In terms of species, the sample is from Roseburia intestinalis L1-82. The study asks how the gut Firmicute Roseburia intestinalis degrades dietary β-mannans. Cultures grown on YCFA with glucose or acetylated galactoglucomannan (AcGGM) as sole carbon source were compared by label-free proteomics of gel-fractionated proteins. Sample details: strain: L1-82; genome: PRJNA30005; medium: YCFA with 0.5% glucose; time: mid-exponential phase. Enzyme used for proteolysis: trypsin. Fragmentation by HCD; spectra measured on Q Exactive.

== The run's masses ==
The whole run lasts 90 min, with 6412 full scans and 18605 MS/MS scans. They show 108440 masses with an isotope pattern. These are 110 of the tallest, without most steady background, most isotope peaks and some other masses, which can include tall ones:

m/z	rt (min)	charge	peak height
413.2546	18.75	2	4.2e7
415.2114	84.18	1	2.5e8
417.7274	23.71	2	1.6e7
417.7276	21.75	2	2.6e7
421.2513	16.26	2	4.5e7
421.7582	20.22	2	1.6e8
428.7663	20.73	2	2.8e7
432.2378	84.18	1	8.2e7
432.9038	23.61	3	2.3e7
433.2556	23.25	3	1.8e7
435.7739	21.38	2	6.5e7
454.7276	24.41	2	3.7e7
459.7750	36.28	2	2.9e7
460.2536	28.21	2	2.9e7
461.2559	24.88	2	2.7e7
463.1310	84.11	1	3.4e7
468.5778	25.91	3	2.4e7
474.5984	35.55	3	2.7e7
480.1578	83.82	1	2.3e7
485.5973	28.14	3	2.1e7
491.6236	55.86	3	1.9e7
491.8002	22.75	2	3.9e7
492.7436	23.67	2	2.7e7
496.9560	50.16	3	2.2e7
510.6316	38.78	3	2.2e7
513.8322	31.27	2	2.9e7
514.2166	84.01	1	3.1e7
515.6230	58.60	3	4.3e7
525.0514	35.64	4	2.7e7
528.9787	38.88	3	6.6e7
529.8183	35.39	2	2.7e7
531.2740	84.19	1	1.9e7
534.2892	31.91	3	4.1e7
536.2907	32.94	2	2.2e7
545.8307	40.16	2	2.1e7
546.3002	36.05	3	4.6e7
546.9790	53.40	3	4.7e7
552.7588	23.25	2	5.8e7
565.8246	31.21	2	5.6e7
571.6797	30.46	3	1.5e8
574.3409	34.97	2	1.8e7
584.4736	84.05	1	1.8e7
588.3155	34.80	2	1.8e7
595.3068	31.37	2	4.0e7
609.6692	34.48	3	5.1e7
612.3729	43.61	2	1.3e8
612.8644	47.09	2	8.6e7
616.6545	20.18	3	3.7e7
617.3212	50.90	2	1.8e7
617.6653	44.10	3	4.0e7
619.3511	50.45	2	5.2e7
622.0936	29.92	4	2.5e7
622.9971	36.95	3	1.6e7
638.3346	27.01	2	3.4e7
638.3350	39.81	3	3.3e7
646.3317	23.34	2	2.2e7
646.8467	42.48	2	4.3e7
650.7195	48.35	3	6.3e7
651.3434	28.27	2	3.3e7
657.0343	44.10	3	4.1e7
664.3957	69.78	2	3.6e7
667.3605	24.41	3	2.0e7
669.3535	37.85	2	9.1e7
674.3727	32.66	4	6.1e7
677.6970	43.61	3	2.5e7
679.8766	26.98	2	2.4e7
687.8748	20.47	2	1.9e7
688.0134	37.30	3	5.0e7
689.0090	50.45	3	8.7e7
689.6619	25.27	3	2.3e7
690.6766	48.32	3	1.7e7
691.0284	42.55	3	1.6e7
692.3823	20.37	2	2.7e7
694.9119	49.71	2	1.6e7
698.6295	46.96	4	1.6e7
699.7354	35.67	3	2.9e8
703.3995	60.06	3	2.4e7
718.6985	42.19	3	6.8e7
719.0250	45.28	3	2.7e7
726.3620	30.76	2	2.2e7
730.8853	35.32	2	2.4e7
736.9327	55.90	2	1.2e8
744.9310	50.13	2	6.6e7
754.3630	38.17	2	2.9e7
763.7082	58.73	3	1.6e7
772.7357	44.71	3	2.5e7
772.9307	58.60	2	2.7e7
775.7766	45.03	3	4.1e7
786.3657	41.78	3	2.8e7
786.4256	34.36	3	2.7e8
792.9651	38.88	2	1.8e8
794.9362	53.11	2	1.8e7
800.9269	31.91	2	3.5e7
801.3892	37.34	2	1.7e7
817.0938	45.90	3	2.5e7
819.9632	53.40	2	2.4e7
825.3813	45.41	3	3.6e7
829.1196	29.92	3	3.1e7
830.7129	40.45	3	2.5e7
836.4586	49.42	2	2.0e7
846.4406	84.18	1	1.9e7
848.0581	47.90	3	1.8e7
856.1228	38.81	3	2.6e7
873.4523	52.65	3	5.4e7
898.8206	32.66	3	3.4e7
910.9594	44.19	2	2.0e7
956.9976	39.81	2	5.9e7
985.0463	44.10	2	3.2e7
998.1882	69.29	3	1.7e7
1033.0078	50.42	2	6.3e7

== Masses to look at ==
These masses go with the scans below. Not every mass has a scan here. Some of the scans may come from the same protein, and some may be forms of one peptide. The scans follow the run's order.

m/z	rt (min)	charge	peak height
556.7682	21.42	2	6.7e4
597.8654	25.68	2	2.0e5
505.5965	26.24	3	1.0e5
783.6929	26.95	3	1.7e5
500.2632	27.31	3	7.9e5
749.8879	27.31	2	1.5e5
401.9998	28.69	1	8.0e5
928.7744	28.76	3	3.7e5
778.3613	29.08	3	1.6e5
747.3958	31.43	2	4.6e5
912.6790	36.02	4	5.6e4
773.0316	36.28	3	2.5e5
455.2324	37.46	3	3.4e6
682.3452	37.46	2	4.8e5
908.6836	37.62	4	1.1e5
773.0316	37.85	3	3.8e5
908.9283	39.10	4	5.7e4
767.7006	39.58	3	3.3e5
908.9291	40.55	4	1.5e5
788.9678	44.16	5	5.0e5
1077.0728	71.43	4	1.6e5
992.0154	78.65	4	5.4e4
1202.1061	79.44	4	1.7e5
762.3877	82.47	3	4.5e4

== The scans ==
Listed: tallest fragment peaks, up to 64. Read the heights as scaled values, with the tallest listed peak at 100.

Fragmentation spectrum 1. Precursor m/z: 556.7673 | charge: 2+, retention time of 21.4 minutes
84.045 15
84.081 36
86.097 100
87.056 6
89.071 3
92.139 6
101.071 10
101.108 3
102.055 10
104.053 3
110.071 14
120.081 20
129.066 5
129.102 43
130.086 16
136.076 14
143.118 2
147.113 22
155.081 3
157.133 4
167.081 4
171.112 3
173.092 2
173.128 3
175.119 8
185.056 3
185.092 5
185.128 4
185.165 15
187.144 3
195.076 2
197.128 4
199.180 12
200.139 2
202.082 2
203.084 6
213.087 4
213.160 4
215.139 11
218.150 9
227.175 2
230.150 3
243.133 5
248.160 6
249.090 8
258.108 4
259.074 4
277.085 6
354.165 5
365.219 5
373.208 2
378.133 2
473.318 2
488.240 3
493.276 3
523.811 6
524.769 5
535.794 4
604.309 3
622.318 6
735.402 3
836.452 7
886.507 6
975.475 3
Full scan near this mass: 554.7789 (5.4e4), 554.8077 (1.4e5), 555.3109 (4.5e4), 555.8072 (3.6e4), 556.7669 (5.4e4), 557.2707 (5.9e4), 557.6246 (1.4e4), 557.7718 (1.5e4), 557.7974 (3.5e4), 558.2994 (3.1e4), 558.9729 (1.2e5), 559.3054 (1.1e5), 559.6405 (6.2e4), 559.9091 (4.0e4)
Sequence: M[+15.9949]ETLEQFAK
Est. probability: 0.99
Close rivals: nothing close
Labelled peaks: imm. E-H2O = 84.045, imm. K-NH3 = 84.081, imm. L/I = 86.097, imm. Q = 101.071, imm. K = 101.108, imm. E = 102.055, imm. M = 104.053, imm. F = 120.081, y1-H2O = 129.102, y1-NH3 = 130.086, y1 = 147.113, int TL-CO = 187.144, int TL-H2O = 197.128, y2-H2O = 200.139, b2-CH4SO = 213.087, int TL = 215.139, y2 = 218.150, int LE = 243.133, a2 = 249.090, int EQ = 258.108, b2-H2O = 259.074, b2 = 277.085, y3 = 365.219, b3 = 378.133, y4 = 493.276, precursor-CH4SO++ = 524.769, y5-H2O = 604.309, y5 = 622.318, y6 = 735.402, y7 = 836.452

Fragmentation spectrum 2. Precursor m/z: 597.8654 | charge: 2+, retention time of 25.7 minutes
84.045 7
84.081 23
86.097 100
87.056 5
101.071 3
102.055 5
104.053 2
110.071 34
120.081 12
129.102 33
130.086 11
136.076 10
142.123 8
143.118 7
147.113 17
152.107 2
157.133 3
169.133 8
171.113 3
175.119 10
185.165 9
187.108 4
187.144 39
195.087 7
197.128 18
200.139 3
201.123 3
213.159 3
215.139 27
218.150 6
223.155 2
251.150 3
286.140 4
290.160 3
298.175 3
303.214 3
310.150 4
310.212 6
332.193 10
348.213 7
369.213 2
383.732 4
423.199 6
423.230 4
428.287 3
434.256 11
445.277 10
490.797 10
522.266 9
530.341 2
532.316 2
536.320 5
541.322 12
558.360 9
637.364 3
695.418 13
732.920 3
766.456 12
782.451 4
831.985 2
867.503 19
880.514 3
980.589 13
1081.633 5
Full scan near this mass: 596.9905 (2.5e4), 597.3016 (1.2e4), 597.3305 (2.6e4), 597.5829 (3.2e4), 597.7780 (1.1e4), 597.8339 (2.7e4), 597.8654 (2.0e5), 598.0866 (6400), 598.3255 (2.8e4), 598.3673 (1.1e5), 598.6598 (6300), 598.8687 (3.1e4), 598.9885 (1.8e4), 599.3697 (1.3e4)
Sequence: ITLTAHLLGGAK
Est. probability: 0.99
Close rivals: nothing close
Labelled peaks: imm. K-NH3 = 84.081, imm. L/I = 86.097, imm. H = 110.071, y1-H2O = 129.102, y1-NH3 = 130.086, int LG-CO = 143.118, y1 = 147.113, int LG = 171.113, a2 = 187.144, b2-H2O = 197.128, y2-H2O = 200.139, y2-NH3 = 201.123, b2 = 215.139, y2 = 218.150, int HL-CO = 223.155, int HL = 251.150, int TAH = 310.150, b3-H2O = 310.212, y4 = 332.193, y7++ = 348.213, y8++ = 383.732, y9++ = 434.256, y5 = 445.277, y10++ = 490.797, y11-H2O++ = 532.316, y11++ = 541.322, y6 = 558.360, b6 = 637.364, y7 = 695.418, y8 = 766.456, y9 = 867.503, y10 = 980.589, y11 = 1081.633

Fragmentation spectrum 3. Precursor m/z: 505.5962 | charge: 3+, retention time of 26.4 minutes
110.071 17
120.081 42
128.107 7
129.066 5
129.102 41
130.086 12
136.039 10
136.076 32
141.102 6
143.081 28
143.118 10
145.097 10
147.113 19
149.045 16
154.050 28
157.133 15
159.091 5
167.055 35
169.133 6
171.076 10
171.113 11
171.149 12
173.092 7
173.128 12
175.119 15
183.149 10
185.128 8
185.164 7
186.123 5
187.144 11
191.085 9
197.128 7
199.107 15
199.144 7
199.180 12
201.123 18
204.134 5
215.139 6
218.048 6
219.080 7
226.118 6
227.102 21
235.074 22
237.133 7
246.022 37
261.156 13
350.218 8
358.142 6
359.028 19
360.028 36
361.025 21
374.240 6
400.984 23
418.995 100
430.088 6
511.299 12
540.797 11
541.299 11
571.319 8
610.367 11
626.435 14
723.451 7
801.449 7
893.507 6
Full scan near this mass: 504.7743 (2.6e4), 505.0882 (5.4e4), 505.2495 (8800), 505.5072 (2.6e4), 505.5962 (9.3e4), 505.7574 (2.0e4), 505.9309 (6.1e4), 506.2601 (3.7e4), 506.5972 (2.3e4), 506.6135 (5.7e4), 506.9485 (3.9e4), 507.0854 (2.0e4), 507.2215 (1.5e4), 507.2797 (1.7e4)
Sequence: SM[+15.9949]VTPEMIVHINK
Est. probability: 0.90
Close rivals: nothing close
Labelled peaks: imm. H = 110.071, y1-H2O = 129.102, y1-NH3 = 130.086, y1 = 147.113, b2-CH4SO = 171.076, b2 = 235.074, y2 = 261.156, y3 = 374.240, y4 = 511.299, y9++ = 540.797, y9++ 13C = 541.299, y5 = 610.367, y6 = 723.451

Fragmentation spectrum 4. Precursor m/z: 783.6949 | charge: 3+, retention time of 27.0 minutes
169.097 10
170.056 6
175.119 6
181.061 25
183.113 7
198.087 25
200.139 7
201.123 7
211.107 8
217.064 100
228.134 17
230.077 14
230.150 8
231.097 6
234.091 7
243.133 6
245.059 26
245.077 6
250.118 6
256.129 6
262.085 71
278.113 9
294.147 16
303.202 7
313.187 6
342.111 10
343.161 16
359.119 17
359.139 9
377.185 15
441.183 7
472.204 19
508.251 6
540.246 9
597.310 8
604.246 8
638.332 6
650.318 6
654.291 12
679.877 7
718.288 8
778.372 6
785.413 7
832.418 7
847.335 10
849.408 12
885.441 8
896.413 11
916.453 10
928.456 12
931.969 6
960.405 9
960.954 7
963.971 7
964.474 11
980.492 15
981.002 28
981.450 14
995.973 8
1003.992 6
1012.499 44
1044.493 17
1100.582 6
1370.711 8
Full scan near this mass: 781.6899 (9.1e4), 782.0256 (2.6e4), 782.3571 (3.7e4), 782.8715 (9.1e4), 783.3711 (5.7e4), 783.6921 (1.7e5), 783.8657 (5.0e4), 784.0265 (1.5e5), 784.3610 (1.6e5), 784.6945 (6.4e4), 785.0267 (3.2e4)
Sequence: M[+15.9949]NPASANRPAYSILENYM[+31.9898]MK
Est. probability: 0.20
Close rivals: M[+15.9949]NPASANRPAYSILENYMM[+31.9898]K (0.20)
Labelled peaks for the first candidate: b2-CH4SO = 198.087, a2 = 234.091, b2-NH3 = 245.059, int PAS = 256.129, b2 = 262.085, b3-NH3 = 342.111, b3 = 359.139, y3 = 441.183, y7-NH3++ = 472.204, int PASANR = 597.310, y4 = 604.246, y5 = 718.288, y6 = 847.335, y7 = 960.405, y17++ = 995.973, y18++ = 1044.493

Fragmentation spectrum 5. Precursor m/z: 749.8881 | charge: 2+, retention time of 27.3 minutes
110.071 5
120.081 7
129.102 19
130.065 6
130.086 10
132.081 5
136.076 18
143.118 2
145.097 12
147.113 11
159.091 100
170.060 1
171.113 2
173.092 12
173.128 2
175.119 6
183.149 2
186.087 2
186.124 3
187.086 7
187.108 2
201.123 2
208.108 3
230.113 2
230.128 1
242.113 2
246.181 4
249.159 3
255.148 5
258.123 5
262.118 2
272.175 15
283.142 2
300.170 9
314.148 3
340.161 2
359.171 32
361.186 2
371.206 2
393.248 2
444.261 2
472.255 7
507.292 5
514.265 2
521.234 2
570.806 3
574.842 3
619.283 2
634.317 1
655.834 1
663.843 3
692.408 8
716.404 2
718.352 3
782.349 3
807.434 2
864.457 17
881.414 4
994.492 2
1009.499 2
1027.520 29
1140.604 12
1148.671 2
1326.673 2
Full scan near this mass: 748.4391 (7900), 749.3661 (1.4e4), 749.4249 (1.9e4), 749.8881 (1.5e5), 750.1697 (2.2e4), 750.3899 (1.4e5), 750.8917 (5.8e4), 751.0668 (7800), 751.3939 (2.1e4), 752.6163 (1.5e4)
Sequence: TAWLYGDGKNFVK
Est. probability: 0.99
Close rivals: nothing close
Labelled peaks: imm. F = 120.081, y1-H2O = 129.102, y1-NH3 = 130.086, imm. Y = 136.076, a2 = 145.097, y1 = 147.113, imm. W = 159.091, b2 = 173.092, int GK = 186.124, int AW-CO = 230.128, y2 = 246.181, int AW = 258.123, int NF = 262.118, int WL-CO = 272.175, int WL = 300.170, b3 = 359.171, int NFV = 361.186, int AWL = 371.206, y3 = 393.248, a4 = 444.261, b4 = 472.255, y4 = 507.292, y9++ = 514.265, y10++ = 570.806, y11++ = 663.843, y6 = 692.408, y7 = 807.434, y8 = 864.457, y9-H2O = 1009.499, y9 = 1027.520, y10 = 1140.604, y11 = 1326.673

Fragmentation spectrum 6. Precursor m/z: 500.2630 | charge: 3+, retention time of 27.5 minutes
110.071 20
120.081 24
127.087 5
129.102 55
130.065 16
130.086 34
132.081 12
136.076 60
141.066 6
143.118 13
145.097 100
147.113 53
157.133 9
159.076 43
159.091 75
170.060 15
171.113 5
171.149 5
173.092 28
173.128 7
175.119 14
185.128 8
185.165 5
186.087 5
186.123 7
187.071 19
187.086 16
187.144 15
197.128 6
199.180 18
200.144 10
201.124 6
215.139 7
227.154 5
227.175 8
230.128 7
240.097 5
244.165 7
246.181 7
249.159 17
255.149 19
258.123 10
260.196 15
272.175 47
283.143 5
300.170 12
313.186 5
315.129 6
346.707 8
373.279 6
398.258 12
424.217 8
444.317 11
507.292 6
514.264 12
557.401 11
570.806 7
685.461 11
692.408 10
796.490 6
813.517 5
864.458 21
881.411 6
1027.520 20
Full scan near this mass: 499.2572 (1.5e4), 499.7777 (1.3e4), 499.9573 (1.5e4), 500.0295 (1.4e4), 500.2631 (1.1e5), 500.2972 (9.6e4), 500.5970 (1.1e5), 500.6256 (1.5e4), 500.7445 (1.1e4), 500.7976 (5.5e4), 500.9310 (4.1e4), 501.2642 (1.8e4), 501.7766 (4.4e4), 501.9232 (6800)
Same neutral mass as scan 5, at another charge and at about the same time. Recurring here: scan 5's y1, y2, y4, y6, y8, y9, y9++ and y10++.
Sequence: TAWLYGDGKNFVK
Est. probability: 0.99
Close rivals: nothing close
Labelled peaks: imm. F = 120.081, y1-H2O = 129.102, y1-NH3 = 130.086, imm. Y = 136.076, a2 = 145.097, y1 = 147.113, imm. W = 159.091, b2 = 173.092, int GK = 186.123, y3++ = 197.128, int AW-CO = 230.128, y2 = 246.181, int AW = 258.123, int WL-CO = 272.175, int WL = 300.170, y6++ = 346.707, y8-NH3++ = 424.217, y4 = 507.292, y9++ = 514.264, y10++ = 570.806, y6 = 692.408, y8 = 864.458, y9 = 1027.520
Looks chimeric with: DAQQLAIIK (2+), giving b2 = 187.071, y2 = 260.196, b3 = 315.129, y3 = 373.279, y4 = 444.317, y5 = 557.401, y6 = 685.461, y7 = 813.517

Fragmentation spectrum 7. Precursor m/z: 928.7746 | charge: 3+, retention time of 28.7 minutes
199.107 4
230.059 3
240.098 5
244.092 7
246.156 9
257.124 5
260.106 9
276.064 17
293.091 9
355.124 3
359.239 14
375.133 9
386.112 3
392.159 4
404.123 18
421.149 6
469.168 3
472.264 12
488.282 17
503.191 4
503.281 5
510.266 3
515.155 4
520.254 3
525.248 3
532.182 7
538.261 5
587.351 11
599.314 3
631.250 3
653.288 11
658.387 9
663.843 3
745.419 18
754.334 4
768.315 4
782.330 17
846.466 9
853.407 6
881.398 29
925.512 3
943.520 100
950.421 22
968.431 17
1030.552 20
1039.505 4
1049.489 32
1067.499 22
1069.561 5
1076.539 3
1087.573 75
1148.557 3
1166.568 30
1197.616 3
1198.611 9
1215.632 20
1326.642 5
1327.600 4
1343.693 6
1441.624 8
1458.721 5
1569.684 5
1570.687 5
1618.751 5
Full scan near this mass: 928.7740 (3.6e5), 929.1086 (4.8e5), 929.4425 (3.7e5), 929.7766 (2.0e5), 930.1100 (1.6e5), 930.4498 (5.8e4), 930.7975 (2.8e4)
Sequence: LAESHDEVSVVC[+57.0215]DQQGSPTSAVELAR
Est. probability: 0.99
Close rivals: nothing close
Labelled peaks: int PT = 199.107, int DQ = 244.092, y2 = 246.156, int QQ = 257.124, int VC[+57.0215] = 260.106, int C[+57.0215]D = 276.064, y3 = 359.239, int VC[+57.0215]D = 375.133, int C[+57.0215]DQ = 404.123, int ESHD = 469.168, y9++ = 472.264, y4 = 488.282, int VC[+57.0215]DQ = 503.191, a5 = 510.266, b5-H2O = 520.254, b10-H2O++ = 525.248, int C[+57.0215]DQQ = 532.182, b5 = 538.261, y5 = 587.351, y12-H2O++ = 599.314, b6 = 653.288, y6 = 658.387, y7 = 745.419, a7 = 754.334, b7 = 782.330, y8 = 846.466, a8 = 853.407, b8 = 881.398, y9-H2O = 925.512, y9 = 943.520, b9-H2O = 950.421, b9 = 968.431, y10 = 1030.552, a10 = 1039.505, b10-H2O = 1049.489, b10 = 1067.499, y11-H2O = 1069.561, y11 = 1087.573, b11-H2O = 1148.557, b11 = 1166.568, y12-H2O = 1197.616, y12-NH3 = 1198.611, y12 = 1215.632, y25-NH3++ = 1327.600, y13 = 1343.693, b13 = 1441.624, y14 = 1458.721, b14 = 1569.684, b14 13C = 1570.687, y15 = 1618.751

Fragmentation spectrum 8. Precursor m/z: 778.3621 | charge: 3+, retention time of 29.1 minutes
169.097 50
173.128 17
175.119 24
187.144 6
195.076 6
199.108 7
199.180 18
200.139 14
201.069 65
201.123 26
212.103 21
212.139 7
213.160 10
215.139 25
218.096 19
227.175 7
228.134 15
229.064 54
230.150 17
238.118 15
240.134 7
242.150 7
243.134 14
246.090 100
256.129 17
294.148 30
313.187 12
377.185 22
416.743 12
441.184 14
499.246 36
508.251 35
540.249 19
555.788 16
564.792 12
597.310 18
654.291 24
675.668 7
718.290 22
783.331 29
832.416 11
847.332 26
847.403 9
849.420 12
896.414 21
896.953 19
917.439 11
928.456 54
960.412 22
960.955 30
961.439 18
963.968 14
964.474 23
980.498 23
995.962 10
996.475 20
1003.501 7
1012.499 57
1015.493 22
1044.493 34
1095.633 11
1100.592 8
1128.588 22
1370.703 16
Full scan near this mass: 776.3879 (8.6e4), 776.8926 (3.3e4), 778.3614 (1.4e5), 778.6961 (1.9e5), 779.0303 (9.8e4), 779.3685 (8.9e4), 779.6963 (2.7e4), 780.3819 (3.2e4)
Sequence: MNPASANRPAYSILENYM[+15.9949]M[+15.9949]K
Est. probability: 0.90
Close rivals: nothing close
Labelled peaks: a2 = 218.096, b2-NH3 = 229.064, y2-CH4SO = 230.150, int PAS-H2O = 238.118, b2 = 246.090, int PAS = 256.129, y2 = 294.148, y3-CH4SO = 377.185, y3 = 441.184, y4-CH4SO = 540.249, int PASANR = 597.310, y5-CH4SO = 654.291, y5 = 718.290, y6-CH4SO = 783.331, y6 = 847.332, y7-CH4SO = 896.414, y7 = 960.412, y17-CH4SO++ = 963.968, y17-CH4SO++ 13C = 964.474, y17++ = 995.962, y18-CH4SO++ = 1012.499, y18++ = 1044.493

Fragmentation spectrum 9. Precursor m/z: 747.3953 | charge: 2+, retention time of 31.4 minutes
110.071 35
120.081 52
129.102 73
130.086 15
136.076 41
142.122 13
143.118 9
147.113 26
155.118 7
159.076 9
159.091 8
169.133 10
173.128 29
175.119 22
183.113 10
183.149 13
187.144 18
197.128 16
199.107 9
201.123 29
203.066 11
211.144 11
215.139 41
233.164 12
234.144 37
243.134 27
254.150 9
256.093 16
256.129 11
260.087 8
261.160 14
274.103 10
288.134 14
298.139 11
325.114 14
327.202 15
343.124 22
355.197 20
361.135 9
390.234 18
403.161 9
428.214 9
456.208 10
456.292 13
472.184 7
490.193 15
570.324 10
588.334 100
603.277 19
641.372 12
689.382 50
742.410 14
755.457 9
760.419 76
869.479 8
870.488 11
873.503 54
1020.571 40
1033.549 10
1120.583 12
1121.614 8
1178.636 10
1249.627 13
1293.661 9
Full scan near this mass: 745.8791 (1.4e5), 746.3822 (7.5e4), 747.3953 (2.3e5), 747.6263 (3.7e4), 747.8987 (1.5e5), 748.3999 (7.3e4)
Sequence: LSDGTFLATPTGVSK
Est. probability: 0.99
Close rivals: nothing close
Labelled peaks: imm. F = 120.081, y1-H2O = 129.102, y1-NH3 = 130.086, y1 = 147.113, int GT = 159.076, a2 = 173.128, b2-H2O = 183.113, int TP = 199.107, b2 = 201.123, int SD = 203.066, int FL-CO = 233.164, y2 = 234.144, int DGT-H2O = 256.093, int PTG = 256.129, int SDG = 260.087, int FL = 261.160, int DGT = 274.103, b3-H2O = 298.139, int PTGV = 355.197, int SDGT = 361.135, y4 = 390.234, b5-H2O = 456.208, y6-H2O = 570.324, y6 = 588.334, b6-H2O = 603.277, y7 = 689.382, y8-H2O = 742.410, y8 = 760.419, y9 = 873.503, y10 = 1020.571, y11 = 1121.614, y12 = 1178.636, y13 = 1293.661

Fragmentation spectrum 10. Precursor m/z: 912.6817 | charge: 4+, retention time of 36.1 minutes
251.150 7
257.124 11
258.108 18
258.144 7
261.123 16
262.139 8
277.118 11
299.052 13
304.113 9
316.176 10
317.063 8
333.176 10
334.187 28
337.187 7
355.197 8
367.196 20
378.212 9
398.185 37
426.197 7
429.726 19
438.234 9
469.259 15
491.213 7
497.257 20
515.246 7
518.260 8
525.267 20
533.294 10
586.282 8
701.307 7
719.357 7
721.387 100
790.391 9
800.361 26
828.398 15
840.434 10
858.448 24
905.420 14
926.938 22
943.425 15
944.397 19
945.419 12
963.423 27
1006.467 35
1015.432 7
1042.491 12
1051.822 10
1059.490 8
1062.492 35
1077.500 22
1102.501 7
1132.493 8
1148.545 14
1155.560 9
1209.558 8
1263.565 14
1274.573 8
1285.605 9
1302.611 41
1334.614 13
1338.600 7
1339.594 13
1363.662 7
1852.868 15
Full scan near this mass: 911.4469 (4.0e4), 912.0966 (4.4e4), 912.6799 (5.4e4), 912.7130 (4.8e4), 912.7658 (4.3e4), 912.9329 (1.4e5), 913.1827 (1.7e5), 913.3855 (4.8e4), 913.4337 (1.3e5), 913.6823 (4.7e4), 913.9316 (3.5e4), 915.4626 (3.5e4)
Sequence: M[+15.9949]IHVSTDYVFEGNGTKPYTEFDEIHPVSAYGK
Est. probability: 0.90
Close rivals: nothing close
Labelled peaks: int IH = 251.150, int VSA = 258.144, b2 = 261.123, int FE = 277.118, int STD = 304.113, b3-CH4SO = 334.187, int PVSA = 355.197, y3 = 367.196, b3 = 398.185, y8++ = 429.726, y4 = 438.234, a4 = 469.259, int PYTE = 491.213, b4 = 497.257, int PVSAY = 518.260, y5 = 525.267, y7 = 721.387, b7 = 800.361, y8-H2O = 840.434, y8 = 858.448, y16++ = 926.938, b8-H2O = 945.419, b8 = 963.423, b9 = 1062.492, y21++ = 1155.560, b10 = 1209.558, b22++ = 1274.573, b11 = 1338.600, y16 = 1852.868

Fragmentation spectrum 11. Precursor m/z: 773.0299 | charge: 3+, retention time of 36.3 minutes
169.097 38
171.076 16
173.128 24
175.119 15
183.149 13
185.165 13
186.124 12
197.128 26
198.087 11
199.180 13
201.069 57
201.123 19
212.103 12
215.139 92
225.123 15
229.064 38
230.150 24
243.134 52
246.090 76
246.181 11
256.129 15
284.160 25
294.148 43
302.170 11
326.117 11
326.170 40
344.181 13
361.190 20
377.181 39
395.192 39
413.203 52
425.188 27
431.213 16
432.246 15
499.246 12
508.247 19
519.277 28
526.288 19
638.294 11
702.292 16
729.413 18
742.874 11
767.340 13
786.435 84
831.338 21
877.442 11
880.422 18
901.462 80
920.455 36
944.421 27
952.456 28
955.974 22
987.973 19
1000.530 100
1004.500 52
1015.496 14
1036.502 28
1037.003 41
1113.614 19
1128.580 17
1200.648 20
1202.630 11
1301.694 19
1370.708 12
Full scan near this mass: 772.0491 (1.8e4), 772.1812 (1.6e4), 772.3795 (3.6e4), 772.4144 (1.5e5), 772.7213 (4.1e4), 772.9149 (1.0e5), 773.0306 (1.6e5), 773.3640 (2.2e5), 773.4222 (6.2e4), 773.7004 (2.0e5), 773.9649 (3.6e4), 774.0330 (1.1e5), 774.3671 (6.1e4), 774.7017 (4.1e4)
Compared with scan 8, this peptide measures about 16.00 Da lighter. Shared peaks include scan 8's b2 and y2. Moved by the same mass, divided by the ion's charge: that scan's y3 to 425.188, y5 to 702.292, y6 to 831.338, y7 to 944.421, y17++ to 987.973.
Sequence: MNPASANRPAYSILENYMM[+15.9949]K
Est. probability: 0.85
Close rivals: nothing close
Labelled peaks: b2-NH3 = 229.064, y2-CH4SO = 230.150, b2 = 246.090, y2 = 294.148, b3-NH3 = 326.117, y3-CH4SO = 361.190, y3 = 425.188, y5-CH4SO = 638.294, y5 = 702.292, y6-CH4SO = 767.340, y6 = 831.338, y7-CH4SO = 880.422, y16-CH4SO++ = 920.455, y7 = 944.421, y16++ = 952.456, y17-CH4SO++ = 955.974, y17++ = 987.973, y18-CH4SO++ = 1004.500, y18++ = 1036.502, y18++ 13C = 1037.003

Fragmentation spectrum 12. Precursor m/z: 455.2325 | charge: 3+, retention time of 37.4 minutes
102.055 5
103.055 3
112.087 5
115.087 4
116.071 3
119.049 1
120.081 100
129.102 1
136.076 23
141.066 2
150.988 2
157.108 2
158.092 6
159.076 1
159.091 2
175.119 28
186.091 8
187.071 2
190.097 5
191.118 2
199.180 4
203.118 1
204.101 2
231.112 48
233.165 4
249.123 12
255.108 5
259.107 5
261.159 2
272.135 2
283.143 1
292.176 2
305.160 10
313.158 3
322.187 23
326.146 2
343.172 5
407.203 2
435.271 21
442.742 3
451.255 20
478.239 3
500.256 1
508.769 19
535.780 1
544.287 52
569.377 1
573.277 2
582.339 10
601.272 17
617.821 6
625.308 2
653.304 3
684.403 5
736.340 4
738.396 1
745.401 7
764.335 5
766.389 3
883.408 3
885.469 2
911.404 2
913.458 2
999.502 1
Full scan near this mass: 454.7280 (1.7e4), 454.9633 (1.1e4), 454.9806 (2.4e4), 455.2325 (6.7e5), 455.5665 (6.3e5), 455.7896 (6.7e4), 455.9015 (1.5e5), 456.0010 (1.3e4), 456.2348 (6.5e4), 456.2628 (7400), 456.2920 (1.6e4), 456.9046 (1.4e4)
Sequence: EFADRYFIFR
Est. probability: 0.99
Close rivals: nothing close
Labelled peaks: a1 = 102.055, imm. R-NH3 = 112.087, imm. F = 120.081, imm. Y = 136.076, y1-H2O = 157.108, y1-NH3 = 158.092, int AD-CO = 159.076, y1 = 175.119, int AD = 187.071, int FI-CO = 233.165, a2 = 249.123, b2-H2O = 259.107, int FI = 261.159, int DR = 272.135, y2-NH3 = 305.160, y2 = 322.187, int ADR = 343.172, y3 = 435.271, y6-NH3++ = 442.742, y6++ = 451.255, y7-NH3++ = 500.256, y7++ = 508.769, y8-NH3++ = 535.780, y8++ = 544.287, y4 = 582.339, b5-H2O = 601.272, y9++ = 617.821, y5 = 745.401, b6-H2O = 764.335, b7-H2O = 911.404, y7-NH3 = 999.502

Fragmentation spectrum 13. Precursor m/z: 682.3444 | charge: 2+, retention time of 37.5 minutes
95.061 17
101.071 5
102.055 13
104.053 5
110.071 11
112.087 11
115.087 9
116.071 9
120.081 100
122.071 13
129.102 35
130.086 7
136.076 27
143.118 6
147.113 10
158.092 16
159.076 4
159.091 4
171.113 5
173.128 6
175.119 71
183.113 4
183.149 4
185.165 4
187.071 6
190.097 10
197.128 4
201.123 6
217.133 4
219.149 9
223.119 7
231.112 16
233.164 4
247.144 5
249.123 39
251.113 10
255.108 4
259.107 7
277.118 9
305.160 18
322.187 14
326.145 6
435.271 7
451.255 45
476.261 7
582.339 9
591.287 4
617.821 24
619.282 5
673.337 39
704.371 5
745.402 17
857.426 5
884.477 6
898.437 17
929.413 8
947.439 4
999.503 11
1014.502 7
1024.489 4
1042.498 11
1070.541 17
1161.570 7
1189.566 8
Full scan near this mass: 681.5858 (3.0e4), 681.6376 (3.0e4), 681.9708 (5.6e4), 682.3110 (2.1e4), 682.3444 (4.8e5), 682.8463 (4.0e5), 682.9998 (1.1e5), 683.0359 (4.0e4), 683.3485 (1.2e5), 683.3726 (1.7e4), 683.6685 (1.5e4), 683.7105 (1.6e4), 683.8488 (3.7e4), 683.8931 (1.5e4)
Same neutral mass as scan 12, at another charge and at about the same time. The peaks in common include scan 12's y1, y2, y3, y4, y5, y6++ and y9++.
Sequence: EFADRYFIFR
Est. probability: 0.99
Close rivals: nothing close
Labelled peaks: a1 = 102.055, imm. R-NH3 = 112.087, imm. F = 120.081, imm. Y = 136.076, y1-NH3 = 158.092, int AD-CO = 159.076, y1 = 175.119, int AD = 187.071, a2 = 249.123, b2-H2O = 259.107, b2 = 277.118, y2-NH3 = 305.160, y2 = 322.187, y3 = 435.271, y6++ = 451.255, y4 = 582.339, a5 = 591.287, y9++ = 617.821, b5 = 619.282, precursor-H2O++ = 673.337, y5 = 745.402, y6-NH3 = 884.477, b7 = 929.413, y7-NH3 = 999.503, a8 = 1014.502, b8-H2O = 1024.489, b8 = 1042.498, y8-NH3 = 1070.541, a9 = 1161.570, b9 = 1189.566

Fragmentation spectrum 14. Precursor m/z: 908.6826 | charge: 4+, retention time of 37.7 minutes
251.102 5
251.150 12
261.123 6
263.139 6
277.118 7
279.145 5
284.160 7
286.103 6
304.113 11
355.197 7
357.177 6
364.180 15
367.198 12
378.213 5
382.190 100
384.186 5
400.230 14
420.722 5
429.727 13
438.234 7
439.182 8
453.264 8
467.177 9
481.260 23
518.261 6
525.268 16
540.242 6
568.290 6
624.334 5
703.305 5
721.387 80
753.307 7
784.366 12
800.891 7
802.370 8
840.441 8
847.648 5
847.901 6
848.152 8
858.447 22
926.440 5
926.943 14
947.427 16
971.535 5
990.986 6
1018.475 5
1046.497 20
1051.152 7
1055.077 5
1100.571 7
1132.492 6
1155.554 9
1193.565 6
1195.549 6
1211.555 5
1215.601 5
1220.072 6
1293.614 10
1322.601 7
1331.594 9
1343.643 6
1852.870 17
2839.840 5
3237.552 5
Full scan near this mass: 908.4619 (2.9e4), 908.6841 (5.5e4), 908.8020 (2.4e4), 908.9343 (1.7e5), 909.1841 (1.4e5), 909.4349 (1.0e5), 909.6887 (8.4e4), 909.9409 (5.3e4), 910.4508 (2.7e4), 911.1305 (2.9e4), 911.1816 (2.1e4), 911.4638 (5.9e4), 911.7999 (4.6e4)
Against scan 10, this peptide measures about 16.00 Da lighter. Shared peaks include scan 10's y4, y5, y7, y8, y8++, y16, y16++ and y21++. Moved by the same mass: scan 10's b3 to 382.190, b4 to 481.260, b7 to 784.366, b8 to 947.427, b9 to 1046.497.
Sequence: MIHVSTDYVFEGNGTKPYTEFDEIHPVSAYGK
Est. probability: 0.99
Close rivals: nothing close
Labelled peaks: int IH = 251.150, int PY = 261.123, y5++ = 263.139, int FE = 277.118, int PVS = 284.160, int STD-H2O = 286.103, int STD = 304.113, int PVSA = 355.197, b3-H2O = 364.180, y3 = 367.198, b3 = 382.190, y8-H2O++ = 420.722, y8++ = 429.727, y4 = 438.234, a4 = 453.264, int STDY = 467.177, b4 = 481.260, int PVSAY = 518.261, y5 = 525.268, b5 = 568.290, y6 = 624.334, y7 = 721.387, int PYTEFD = 753.307, b7 = 784.366, y8-H2O = 840.441, y30++++ = 847.648, y30++++ 13C = 847.901, y30++++ 13C2 = 848.152, y8 = 858.447, y16++ = 926.943, b8 = 947.427, y9 = 971.535, y17++ = 990.986, b9 = 1046.497, y28+++ = 1051.152, y10 = 1100.571, y21++ = 1155.554, b10 = 1193.565, y22-NH3++ = 1211.555, y11 = 1215.601, y22++ = 1220.072, y23++ = 1293.614, b11 = 1322.601, y16 = 1852.870

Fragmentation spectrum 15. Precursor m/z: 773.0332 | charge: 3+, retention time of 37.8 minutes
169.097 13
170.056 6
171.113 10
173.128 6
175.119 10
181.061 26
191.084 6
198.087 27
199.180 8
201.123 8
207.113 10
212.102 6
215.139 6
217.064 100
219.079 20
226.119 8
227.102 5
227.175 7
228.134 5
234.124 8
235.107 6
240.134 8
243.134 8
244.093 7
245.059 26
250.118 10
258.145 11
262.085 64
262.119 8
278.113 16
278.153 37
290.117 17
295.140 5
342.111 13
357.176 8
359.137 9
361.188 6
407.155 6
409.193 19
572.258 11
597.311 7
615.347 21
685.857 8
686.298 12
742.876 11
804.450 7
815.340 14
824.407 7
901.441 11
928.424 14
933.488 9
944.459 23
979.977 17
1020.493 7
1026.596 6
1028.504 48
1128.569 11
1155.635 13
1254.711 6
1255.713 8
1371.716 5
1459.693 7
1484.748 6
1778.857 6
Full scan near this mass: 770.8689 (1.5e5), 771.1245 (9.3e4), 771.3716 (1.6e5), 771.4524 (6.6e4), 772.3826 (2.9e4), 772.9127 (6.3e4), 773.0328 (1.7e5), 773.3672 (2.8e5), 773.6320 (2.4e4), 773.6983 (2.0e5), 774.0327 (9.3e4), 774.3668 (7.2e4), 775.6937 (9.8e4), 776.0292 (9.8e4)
Sequence: M[+15.9949]NPASANRPAYSILENYMMK
Est. probability: 0.99
Close rivals: nothing close
Labelled peaks: b2-CH4SO = 198.087, b2-NH3 = 245.059, b2 = 262.085, y2 = 278.153, b3-CH4SO = 295.140, b3-NH3 = 342.111, int LEN = 357.176, b3 = 359.137, int ENY = 407.155, y3 = 409.193, y4 = 572.258, int PASANR = 597.311, y5 = 686.298, b14-H2O++ = 742.876, y6 = 815.340, y7 = 928.424, y16++ = 944.459, y17++ = 979.977, y18++ = 1028.504, y12 = 1459.693

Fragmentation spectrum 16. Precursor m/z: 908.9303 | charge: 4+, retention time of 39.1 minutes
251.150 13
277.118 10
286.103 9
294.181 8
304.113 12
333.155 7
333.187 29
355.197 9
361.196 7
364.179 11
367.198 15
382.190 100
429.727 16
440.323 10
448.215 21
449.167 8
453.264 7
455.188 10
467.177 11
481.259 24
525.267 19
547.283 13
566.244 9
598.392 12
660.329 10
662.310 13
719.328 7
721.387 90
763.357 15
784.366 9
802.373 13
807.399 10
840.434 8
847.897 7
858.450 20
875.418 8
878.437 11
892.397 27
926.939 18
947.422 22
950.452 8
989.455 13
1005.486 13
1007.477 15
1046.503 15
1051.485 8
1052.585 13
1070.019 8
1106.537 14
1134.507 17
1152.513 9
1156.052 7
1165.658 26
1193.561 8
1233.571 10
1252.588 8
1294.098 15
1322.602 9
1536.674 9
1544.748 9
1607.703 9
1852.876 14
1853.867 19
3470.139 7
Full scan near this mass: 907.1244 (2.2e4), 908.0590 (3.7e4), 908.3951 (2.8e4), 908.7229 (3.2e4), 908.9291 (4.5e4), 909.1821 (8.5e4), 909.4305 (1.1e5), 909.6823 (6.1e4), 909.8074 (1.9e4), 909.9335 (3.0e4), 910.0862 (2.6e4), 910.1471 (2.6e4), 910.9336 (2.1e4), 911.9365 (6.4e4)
Against scan 14, this peptide measures about 0.99 Da heavier. The peaks in common include scan 14's b11, y3, y5, y7, y8, y8++, y16 and y16++. Moved by the same mass, divided by the ion's charge: scan 14's y21++ to 1156.052, y23++ to 1294.098, y28+++ to 1051.485, y30++++ to 847.897.
Sequence: MIHVSTDYVFEGN[+0.9840]GTKPYTEFDEIHPVSAYGK
Est. probability: 0.85
Close rivals: nothing close
Labelled peaks: int IH = 251.150, int FE = 277.118, int STD-H2O = 286.103, int STD = 304.113, int PVSA = 355.197, y7++ = 361.196, b3-H2O = 364.179, y3 = 367.198, b3 = 382.190, y8++ = 429.727, int FEGN[+0.9840] = 449.167, a4 = 453.264, int STDY = 467.177, b4 = 481.259, y5 = 525.267, y7 = 721.387, b7 = 784.366, y8-H2O = 840.434, y30++++ = 847.897, y8 = 858.450, y16++ = 926.939, b8 = 947.422, y25+++ = 950.452, b9 = 1046.503, y28+++ = 1051.485, y19++ = 1070.019, y21++ = 1156.052, b10 = 1193.561, y23++ = 1294.098, b11 = 1322.602, y16 = 1852.876, y16 13C = 1853.867

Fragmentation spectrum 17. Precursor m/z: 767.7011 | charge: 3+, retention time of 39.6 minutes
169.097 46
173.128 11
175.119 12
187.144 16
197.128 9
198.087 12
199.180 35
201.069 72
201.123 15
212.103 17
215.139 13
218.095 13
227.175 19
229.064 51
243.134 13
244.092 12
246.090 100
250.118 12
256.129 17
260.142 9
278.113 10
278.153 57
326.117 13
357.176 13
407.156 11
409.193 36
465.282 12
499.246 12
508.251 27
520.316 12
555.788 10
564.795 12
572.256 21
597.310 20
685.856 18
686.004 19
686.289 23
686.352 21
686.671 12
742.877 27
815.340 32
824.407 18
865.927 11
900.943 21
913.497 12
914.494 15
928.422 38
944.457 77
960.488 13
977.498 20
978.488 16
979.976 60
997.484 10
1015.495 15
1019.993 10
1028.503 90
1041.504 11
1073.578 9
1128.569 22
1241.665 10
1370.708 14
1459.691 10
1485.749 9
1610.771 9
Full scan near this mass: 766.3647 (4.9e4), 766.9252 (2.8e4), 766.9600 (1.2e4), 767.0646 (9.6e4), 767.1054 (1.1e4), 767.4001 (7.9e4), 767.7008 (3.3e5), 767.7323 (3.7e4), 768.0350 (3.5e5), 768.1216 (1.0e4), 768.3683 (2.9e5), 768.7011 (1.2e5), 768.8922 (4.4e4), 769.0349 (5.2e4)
Against scan 11, this peptide measures about 15.99 Da lighter. The peaks in common include that scan's b2. Moved by the same mass, divided by the ion's charge: that scan's y2 to 278.153, y3 to 409.193, y6 to 815.340, y7 to 928.422, y16++ to 944.457.
Sequence: MNPASANRPAYSILENYMMK
Est. probability: 0.99
Close rivals: nothing close
Labelled peaks: int PA = 169.097, int SI-CO = 173.128, int IL-CO = 199.180, int SI = 201.123, int NP = 212.103, int LE-CO = 215.139, a2 = 218.095, int IL = 227.175, b2-NH3 = 229.064, int LE = 243.134, int EN = 244.092, b2 = 246.090, int NY-CO = 250.118, int PAS = 256.129, y2-H2O = 260.142, int NY = 278.113, y2 = 278.153, b3-NH3 = 326.117, int LEN = 357.176, int ENY = 407.156, y3 = 409.193, b6 = 572.256, int PASANR = 597.310, y18+++ = 686.004, b7 = 686.289, y6 = 815.340, y15++ = 900.943, y7 = 928.422, y16++ = 944.457, y17++ = 979.976, y18-NH3++ = 1019.993, y18++ = 1028.503, y8 = 1041.504, y12 = 1459.691

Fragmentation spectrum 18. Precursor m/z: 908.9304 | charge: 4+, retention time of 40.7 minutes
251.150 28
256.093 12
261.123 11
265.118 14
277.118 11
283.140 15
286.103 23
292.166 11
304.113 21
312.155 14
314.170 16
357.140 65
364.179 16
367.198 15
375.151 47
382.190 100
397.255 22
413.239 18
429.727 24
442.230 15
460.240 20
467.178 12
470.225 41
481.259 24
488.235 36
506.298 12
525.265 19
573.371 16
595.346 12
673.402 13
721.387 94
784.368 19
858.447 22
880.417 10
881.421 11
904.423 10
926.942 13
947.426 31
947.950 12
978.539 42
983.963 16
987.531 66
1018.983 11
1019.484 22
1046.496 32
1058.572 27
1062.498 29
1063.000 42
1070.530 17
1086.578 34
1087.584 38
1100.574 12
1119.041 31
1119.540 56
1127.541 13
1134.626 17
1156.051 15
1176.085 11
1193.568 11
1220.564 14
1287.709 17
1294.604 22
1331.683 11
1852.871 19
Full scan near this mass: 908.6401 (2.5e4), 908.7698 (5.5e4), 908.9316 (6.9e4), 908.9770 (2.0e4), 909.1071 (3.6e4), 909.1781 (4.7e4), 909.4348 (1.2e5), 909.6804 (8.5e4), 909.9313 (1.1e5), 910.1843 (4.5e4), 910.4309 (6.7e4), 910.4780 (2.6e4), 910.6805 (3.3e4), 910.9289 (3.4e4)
The same precursor as scan 16, but 2 min later. Shared peaks include scan 16's y3, y5, y7, y8, y8++, y16, y16++ and y21++.
Sequence: MIHVSTDYVFEGN[+0.9840]GTKPYTEFDEIHPVSAYGK
Est. probability: 0.80
Close rivals: nothing close
Labelled peaks: int STD-H2O = 286.103, int STD = 304.113, b3-H2O = 364.179, y3 = 367.198, b3 = 382.190, y8++ = 429.727, int STDY = 467.178, b4 = 481.259, y5 = 525.265, y7 = 721.387, b7 = 784.368, y8 = 858.447, precursor-H2O++++ = 904.423, y16++ = 926.942, b8 = 947.426, b9 = 1046.496, b19-H2O++ = 1062.498, b19-H2O++ 13C = 1063.000, y10 = 1100.574, y20++ = 1127.541, y21++ = 1156.051, b10 = 1193.568, y22++ = 1220.564, y16 = 1852.871

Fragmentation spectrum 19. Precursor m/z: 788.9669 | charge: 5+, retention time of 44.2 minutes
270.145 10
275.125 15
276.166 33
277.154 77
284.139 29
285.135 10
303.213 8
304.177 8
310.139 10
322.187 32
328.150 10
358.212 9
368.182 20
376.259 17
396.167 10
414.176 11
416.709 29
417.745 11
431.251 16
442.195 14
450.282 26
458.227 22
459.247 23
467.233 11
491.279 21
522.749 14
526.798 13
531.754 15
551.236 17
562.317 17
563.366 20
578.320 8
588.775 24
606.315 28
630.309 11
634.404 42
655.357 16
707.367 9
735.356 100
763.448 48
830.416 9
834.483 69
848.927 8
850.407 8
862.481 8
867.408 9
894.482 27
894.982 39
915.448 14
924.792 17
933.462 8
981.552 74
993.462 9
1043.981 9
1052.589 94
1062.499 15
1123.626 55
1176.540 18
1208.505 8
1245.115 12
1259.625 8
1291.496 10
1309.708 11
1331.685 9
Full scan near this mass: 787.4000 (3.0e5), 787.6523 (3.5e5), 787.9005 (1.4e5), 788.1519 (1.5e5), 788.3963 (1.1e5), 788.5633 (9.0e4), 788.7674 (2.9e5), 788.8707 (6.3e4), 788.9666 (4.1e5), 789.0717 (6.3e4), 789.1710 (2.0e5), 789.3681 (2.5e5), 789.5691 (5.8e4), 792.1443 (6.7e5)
Sequence: AIHHFEPTENYGTFHATC[+57.0215]EGDTNWAAFAEAIFKR at M+2
Est. probability: 0.98
Close rivals: nothing close
Labelled peaks: int HH = 275.125, int HF = 285.135, y2 = 303.213, b3-H2O = 304.177, int EPT-H2O = 310.139, b3 = 322.187, int EPT = 328.150, b6++ = 368.182, int HFE-H2O = 396.167, int HFE = 414.176, b7++ = 416.709, y7++ = 417.745, a4 = 431.251, int PTEN = 442.195, y3 = 450.282, b8-H2O++ = 458.227, b4 = 459.247, b8++ = 467.233, y8++ = 491.279, b9-H2O++ = 522.749, y9++ = 526.798, b9++ = 531.754, int HHFE = 551.236, y10++ = 562.317, y4 = 563.366, a5 = 578.320, b10++ = 588.775, b5 = 606.315, y5 = 634.404, y11++ = 655.357, a6 = 707.367, b6 = 735.356, y6 = 763.448, y7 = 834.483, y15++ = 848.927, y23+++ = 867.408, b8-H2O = 915.448, b8 = 933.462, y8 = 981.552, y17++ = 993.462, y18++ = 1043.981, y9 = 1052.589, b9 = 1062.499, y10 = 1123.626, b10 = 1176.540, y11 = 1309.708

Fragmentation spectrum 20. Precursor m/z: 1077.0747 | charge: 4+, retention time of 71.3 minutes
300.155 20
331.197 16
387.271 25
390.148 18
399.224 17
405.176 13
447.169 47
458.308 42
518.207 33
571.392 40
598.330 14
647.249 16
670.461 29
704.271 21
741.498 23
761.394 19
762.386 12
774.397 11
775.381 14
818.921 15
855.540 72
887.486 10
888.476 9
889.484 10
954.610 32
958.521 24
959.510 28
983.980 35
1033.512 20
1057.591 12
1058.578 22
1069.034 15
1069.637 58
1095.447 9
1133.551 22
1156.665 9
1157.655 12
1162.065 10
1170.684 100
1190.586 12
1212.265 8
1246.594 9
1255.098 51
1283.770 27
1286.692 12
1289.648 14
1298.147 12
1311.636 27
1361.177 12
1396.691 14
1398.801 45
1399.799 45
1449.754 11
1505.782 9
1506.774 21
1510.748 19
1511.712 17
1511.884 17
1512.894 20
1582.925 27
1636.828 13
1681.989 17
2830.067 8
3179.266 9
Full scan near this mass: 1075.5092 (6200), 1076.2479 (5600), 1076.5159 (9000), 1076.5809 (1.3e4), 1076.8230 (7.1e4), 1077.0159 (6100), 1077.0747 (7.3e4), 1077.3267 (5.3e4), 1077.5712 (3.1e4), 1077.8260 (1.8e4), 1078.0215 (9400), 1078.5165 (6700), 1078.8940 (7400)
Sequence: AIRQEYKGEDVSFINTDVAEGEGIVALDITDVNAVLALVR at M+2
Est. probability: 0.99
Close rivals: nothing close
Labelled peaks: int VAE = 300.155, y3 = 387.271, int EGIV = 399.224, y4 = 458.308, y5 = 571.392, b5 = 598.330, y6 = 670.461, y7 = 741.498, b6 = 761.394, b14++ = 818.921, y8 = 855.540, b7 = 889.484, y9 = 954.610, b17++ = 983.980, b18++ = 1033.512, b19++ = 1069.034, y10 = 1069.637, b20++ = 1133.551, b21++ = 1162.065, y11 = 1170.684, b10 = 1190.586, b23++ = 1255.098, y12 = 1283.770, b11 = 1289.648, b24++ = 1311.636, b25++ = 1361.177, b26++ = 1396.691, y13 = 1398.801, y13 13C = 1399.799, b28++ = 1510.748, y14 = 1511.884, y14 13C = 1512.894, y15 = 1582.925, b14 = 1636.828, y16 = 1681.989

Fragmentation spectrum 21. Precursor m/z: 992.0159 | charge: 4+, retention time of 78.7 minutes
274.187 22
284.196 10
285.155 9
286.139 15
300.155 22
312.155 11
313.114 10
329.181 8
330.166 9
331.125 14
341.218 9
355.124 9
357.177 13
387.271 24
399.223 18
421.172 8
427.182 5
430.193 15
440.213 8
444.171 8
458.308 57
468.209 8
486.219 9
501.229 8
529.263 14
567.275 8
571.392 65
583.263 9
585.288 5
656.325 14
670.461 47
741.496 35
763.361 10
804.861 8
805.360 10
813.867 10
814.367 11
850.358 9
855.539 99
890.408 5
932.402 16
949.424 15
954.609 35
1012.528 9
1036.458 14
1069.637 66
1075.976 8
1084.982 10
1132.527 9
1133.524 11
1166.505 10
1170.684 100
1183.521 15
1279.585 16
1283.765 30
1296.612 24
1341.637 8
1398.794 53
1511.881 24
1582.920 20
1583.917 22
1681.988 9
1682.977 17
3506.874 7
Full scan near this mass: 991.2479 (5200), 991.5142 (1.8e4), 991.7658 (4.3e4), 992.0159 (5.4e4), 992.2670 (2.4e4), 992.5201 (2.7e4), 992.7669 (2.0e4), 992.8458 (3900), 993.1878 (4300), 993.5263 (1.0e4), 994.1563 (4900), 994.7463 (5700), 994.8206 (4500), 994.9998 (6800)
Sequence: QEYKGEDVSFINTDVAEGEGIVALDITDVNAVLALVR at M+2
Est. probability: 0.98
Close rivals: nothing close
Labelled peaks: y2 = 274.187, int IVA = 284.196, int VNA = 285.155, int DVA = 286.139, int VAE = 300.155, int DIT-H2O = 312.155, int NTD-H2O = 313.114, int INT = 329.181, int DIT = 330.166, int NTD = 331.125, int GIVA = 341.218, int VAEG = 357.177, y3 = 387.271, int EGIV = 399.223, b3 = 421.172, int KGED = 430.193, y4 = 458.308, y5 = 571.392, b10-H2O++ = 583.263, y6 = 670.461, y7 = 741.496, b14-H2O++ = 804.861, b14-NH3++ = 805.360, b14++ = 813.867, b14++ 13C = 814.367, b7 = 850.358, y8 = 855.539, b16-NH3++ = 890.408, b8-NH3 = 932.402, b8 = 949.424, y9 = 954.609, b9 = 1036.458, y10 = 1069.637, b20-H2O++ = 1075.976, b20++ = 1084.982, b21-H2O++ = 1132.527, b10-NH3 = 1166.505, y11 = 1170.684, b10 = 1183.521, b11-NH3 = 1279.585, y12 = 1283.765, b11 = 1296.612, y13 = 1398.794, y14 = 1511.881, y15 = 1582.920, y15 13C = 1583.917, y16 = 1681.988

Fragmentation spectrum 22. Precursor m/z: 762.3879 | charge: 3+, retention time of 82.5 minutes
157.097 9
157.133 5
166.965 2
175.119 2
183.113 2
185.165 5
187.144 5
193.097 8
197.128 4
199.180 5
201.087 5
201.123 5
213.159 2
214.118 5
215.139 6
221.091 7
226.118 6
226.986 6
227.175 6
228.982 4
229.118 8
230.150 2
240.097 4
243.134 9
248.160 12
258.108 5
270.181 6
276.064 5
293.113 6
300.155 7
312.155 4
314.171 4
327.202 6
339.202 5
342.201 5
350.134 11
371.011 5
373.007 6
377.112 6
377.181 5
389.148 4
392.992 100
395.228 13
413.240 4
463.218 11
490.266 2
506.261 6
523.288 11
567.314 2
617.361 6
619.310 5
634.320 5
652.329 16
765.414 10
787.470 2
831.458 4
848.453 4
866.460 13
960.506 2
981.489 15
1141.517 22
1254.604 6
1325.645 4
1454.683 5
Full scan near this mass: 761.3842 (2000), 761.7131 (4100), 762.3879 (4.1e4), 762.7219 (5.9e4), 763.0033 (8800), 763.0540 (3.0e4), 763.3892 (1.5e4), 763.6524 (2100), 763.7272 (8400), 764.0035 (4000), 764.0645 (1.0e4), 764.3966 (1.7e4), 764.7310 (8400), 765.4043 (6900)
Sequence: GVIGYELVEALC[+57.0215]DTLEQFTK
Est. probability: 0.99
Close rivals: nothing close
Labelled peaks: b2 = 157.097, y2-H2O = 230.150, y2 = 248.160, b3 = 270.181, int VEA = 300.155, int EAL = 314.171, b4 = 327.202, int ELV = 342.201, int GYE = 350.134, int C[+57.0215]DT = 377.112, int QFT = 377.181, int LC[+57.0215]D = 389.148, y3 = 395.228, int LVEA = 413.240, int IGYE = 463.218, b5 = 490.266, y4-NH3 = 506.261, y4 = 523.288, b6 = 619.310, y5-H2O = 634.320, y5 = 652.329, y6 = 765.414, b8 = 831.458, y7-H2O = 848.453, y7 = 866.460, b9 = 960.506, y8 = 981.489, y9 = 1141.517, y10 = 1254.604, y11 = 1325.645, y12 = 1454.683

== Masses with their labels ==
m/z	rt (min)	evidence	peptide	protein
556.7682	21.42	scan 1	M[+15.9949]ETLEQFAK	fucA
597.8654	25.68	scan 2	ITLTAHLLGGAK	fucA
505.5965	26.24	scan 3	SM[+15.9949]VTPEMIVHINK	fucA
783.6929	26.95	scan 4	M[+15.9949]NPASANRPAYSILENYM[+31.9898]MK (only a guess)	rfbD, if the peptide is right
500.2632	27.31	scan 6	TAWLYGDGKNFVK	rfbD
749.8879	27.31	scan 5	TAWLYGDGKNFVK	rfbD
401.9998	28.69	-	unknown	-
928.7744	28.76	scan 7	LAESHDEVSVVC[+57.0215]DQQGSPTSAVELAR	rfbD
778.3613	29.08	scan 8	MNPASANRPAYSILENYM[+15.9949]M[+15.9949]K	rfbD
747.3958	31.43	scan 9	LSDGTFLATPTGVSK	fucA
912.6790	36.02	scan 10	M[+15.9949]IHVSTDYVFEGNGTKPYTEFDEIHPVSAYGK	rfbD
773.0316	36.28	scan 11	MNPASANRPAYSILENYMM[+15.9949]K	rfbD
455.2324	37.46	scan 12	EFADRYFIFR	rfbD
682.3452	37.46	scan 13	EFADRYFIFR	rfbD
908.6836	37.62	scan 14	MIHVSTDYVFEGNGTKPYTEFDEIHPVSAYGK	rfbD
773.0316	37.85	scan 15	M[+15.9949]NPASANRPAYSILENYMMK	rfbD
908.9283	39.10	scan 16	MIHVSTDYVFEGN[+0.9840]GTKPYTEFDEIHPVSAYGK	rfbD
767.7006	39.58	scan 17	MNPASANRPAYSILENYMMK	rfbD
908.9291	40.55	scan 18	MIHVSTDYVFEGN[+0.9840]GTKPYTEFDEIHPVSAYGK (uncertain)	rfbD, if the peptide is right
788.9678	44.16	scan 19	AIHHFEPTENYGTFHATC[+57.0215]EGDTNWAAFAEAIFKR at M+2	rfbD
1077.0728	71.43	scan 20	AIRQEYKGEDVSFINTDVAEGEGIVALDITDVNAVLALVR at M+2	rfbD
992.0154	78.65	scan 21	QEYKGEDVSFINTDVAEGEGIVALDITDVNAVLALVR at M+2	rfbD
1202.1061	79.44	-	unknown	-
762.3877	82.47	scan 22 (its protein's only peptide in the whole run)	GVIGYELVEALC[+57.0215]DTLEQFTK	gppA (rests on one peptide)

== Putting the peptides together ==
- Scans 1, 2, 3 and 9: 4 peptides of Class II Aldolase and Adducin domain protein (fucA, C7GD22). These scans cover residues 36-63 and 177-197 of its 242 residues.
- Scans 5, 6, 7, 8, 10, 11, 12, 13, 14, 15, 16, 17, 19, 20 and 21: 8 peptides of dTDP-4-dehydrorhamnose reductase (rfbD, C7G9K2). These scans cover residues 17-56, 104-135, 146-168, 173-232 and 250-269 of its 291 residues. Scans 4 and 18 may belong here too.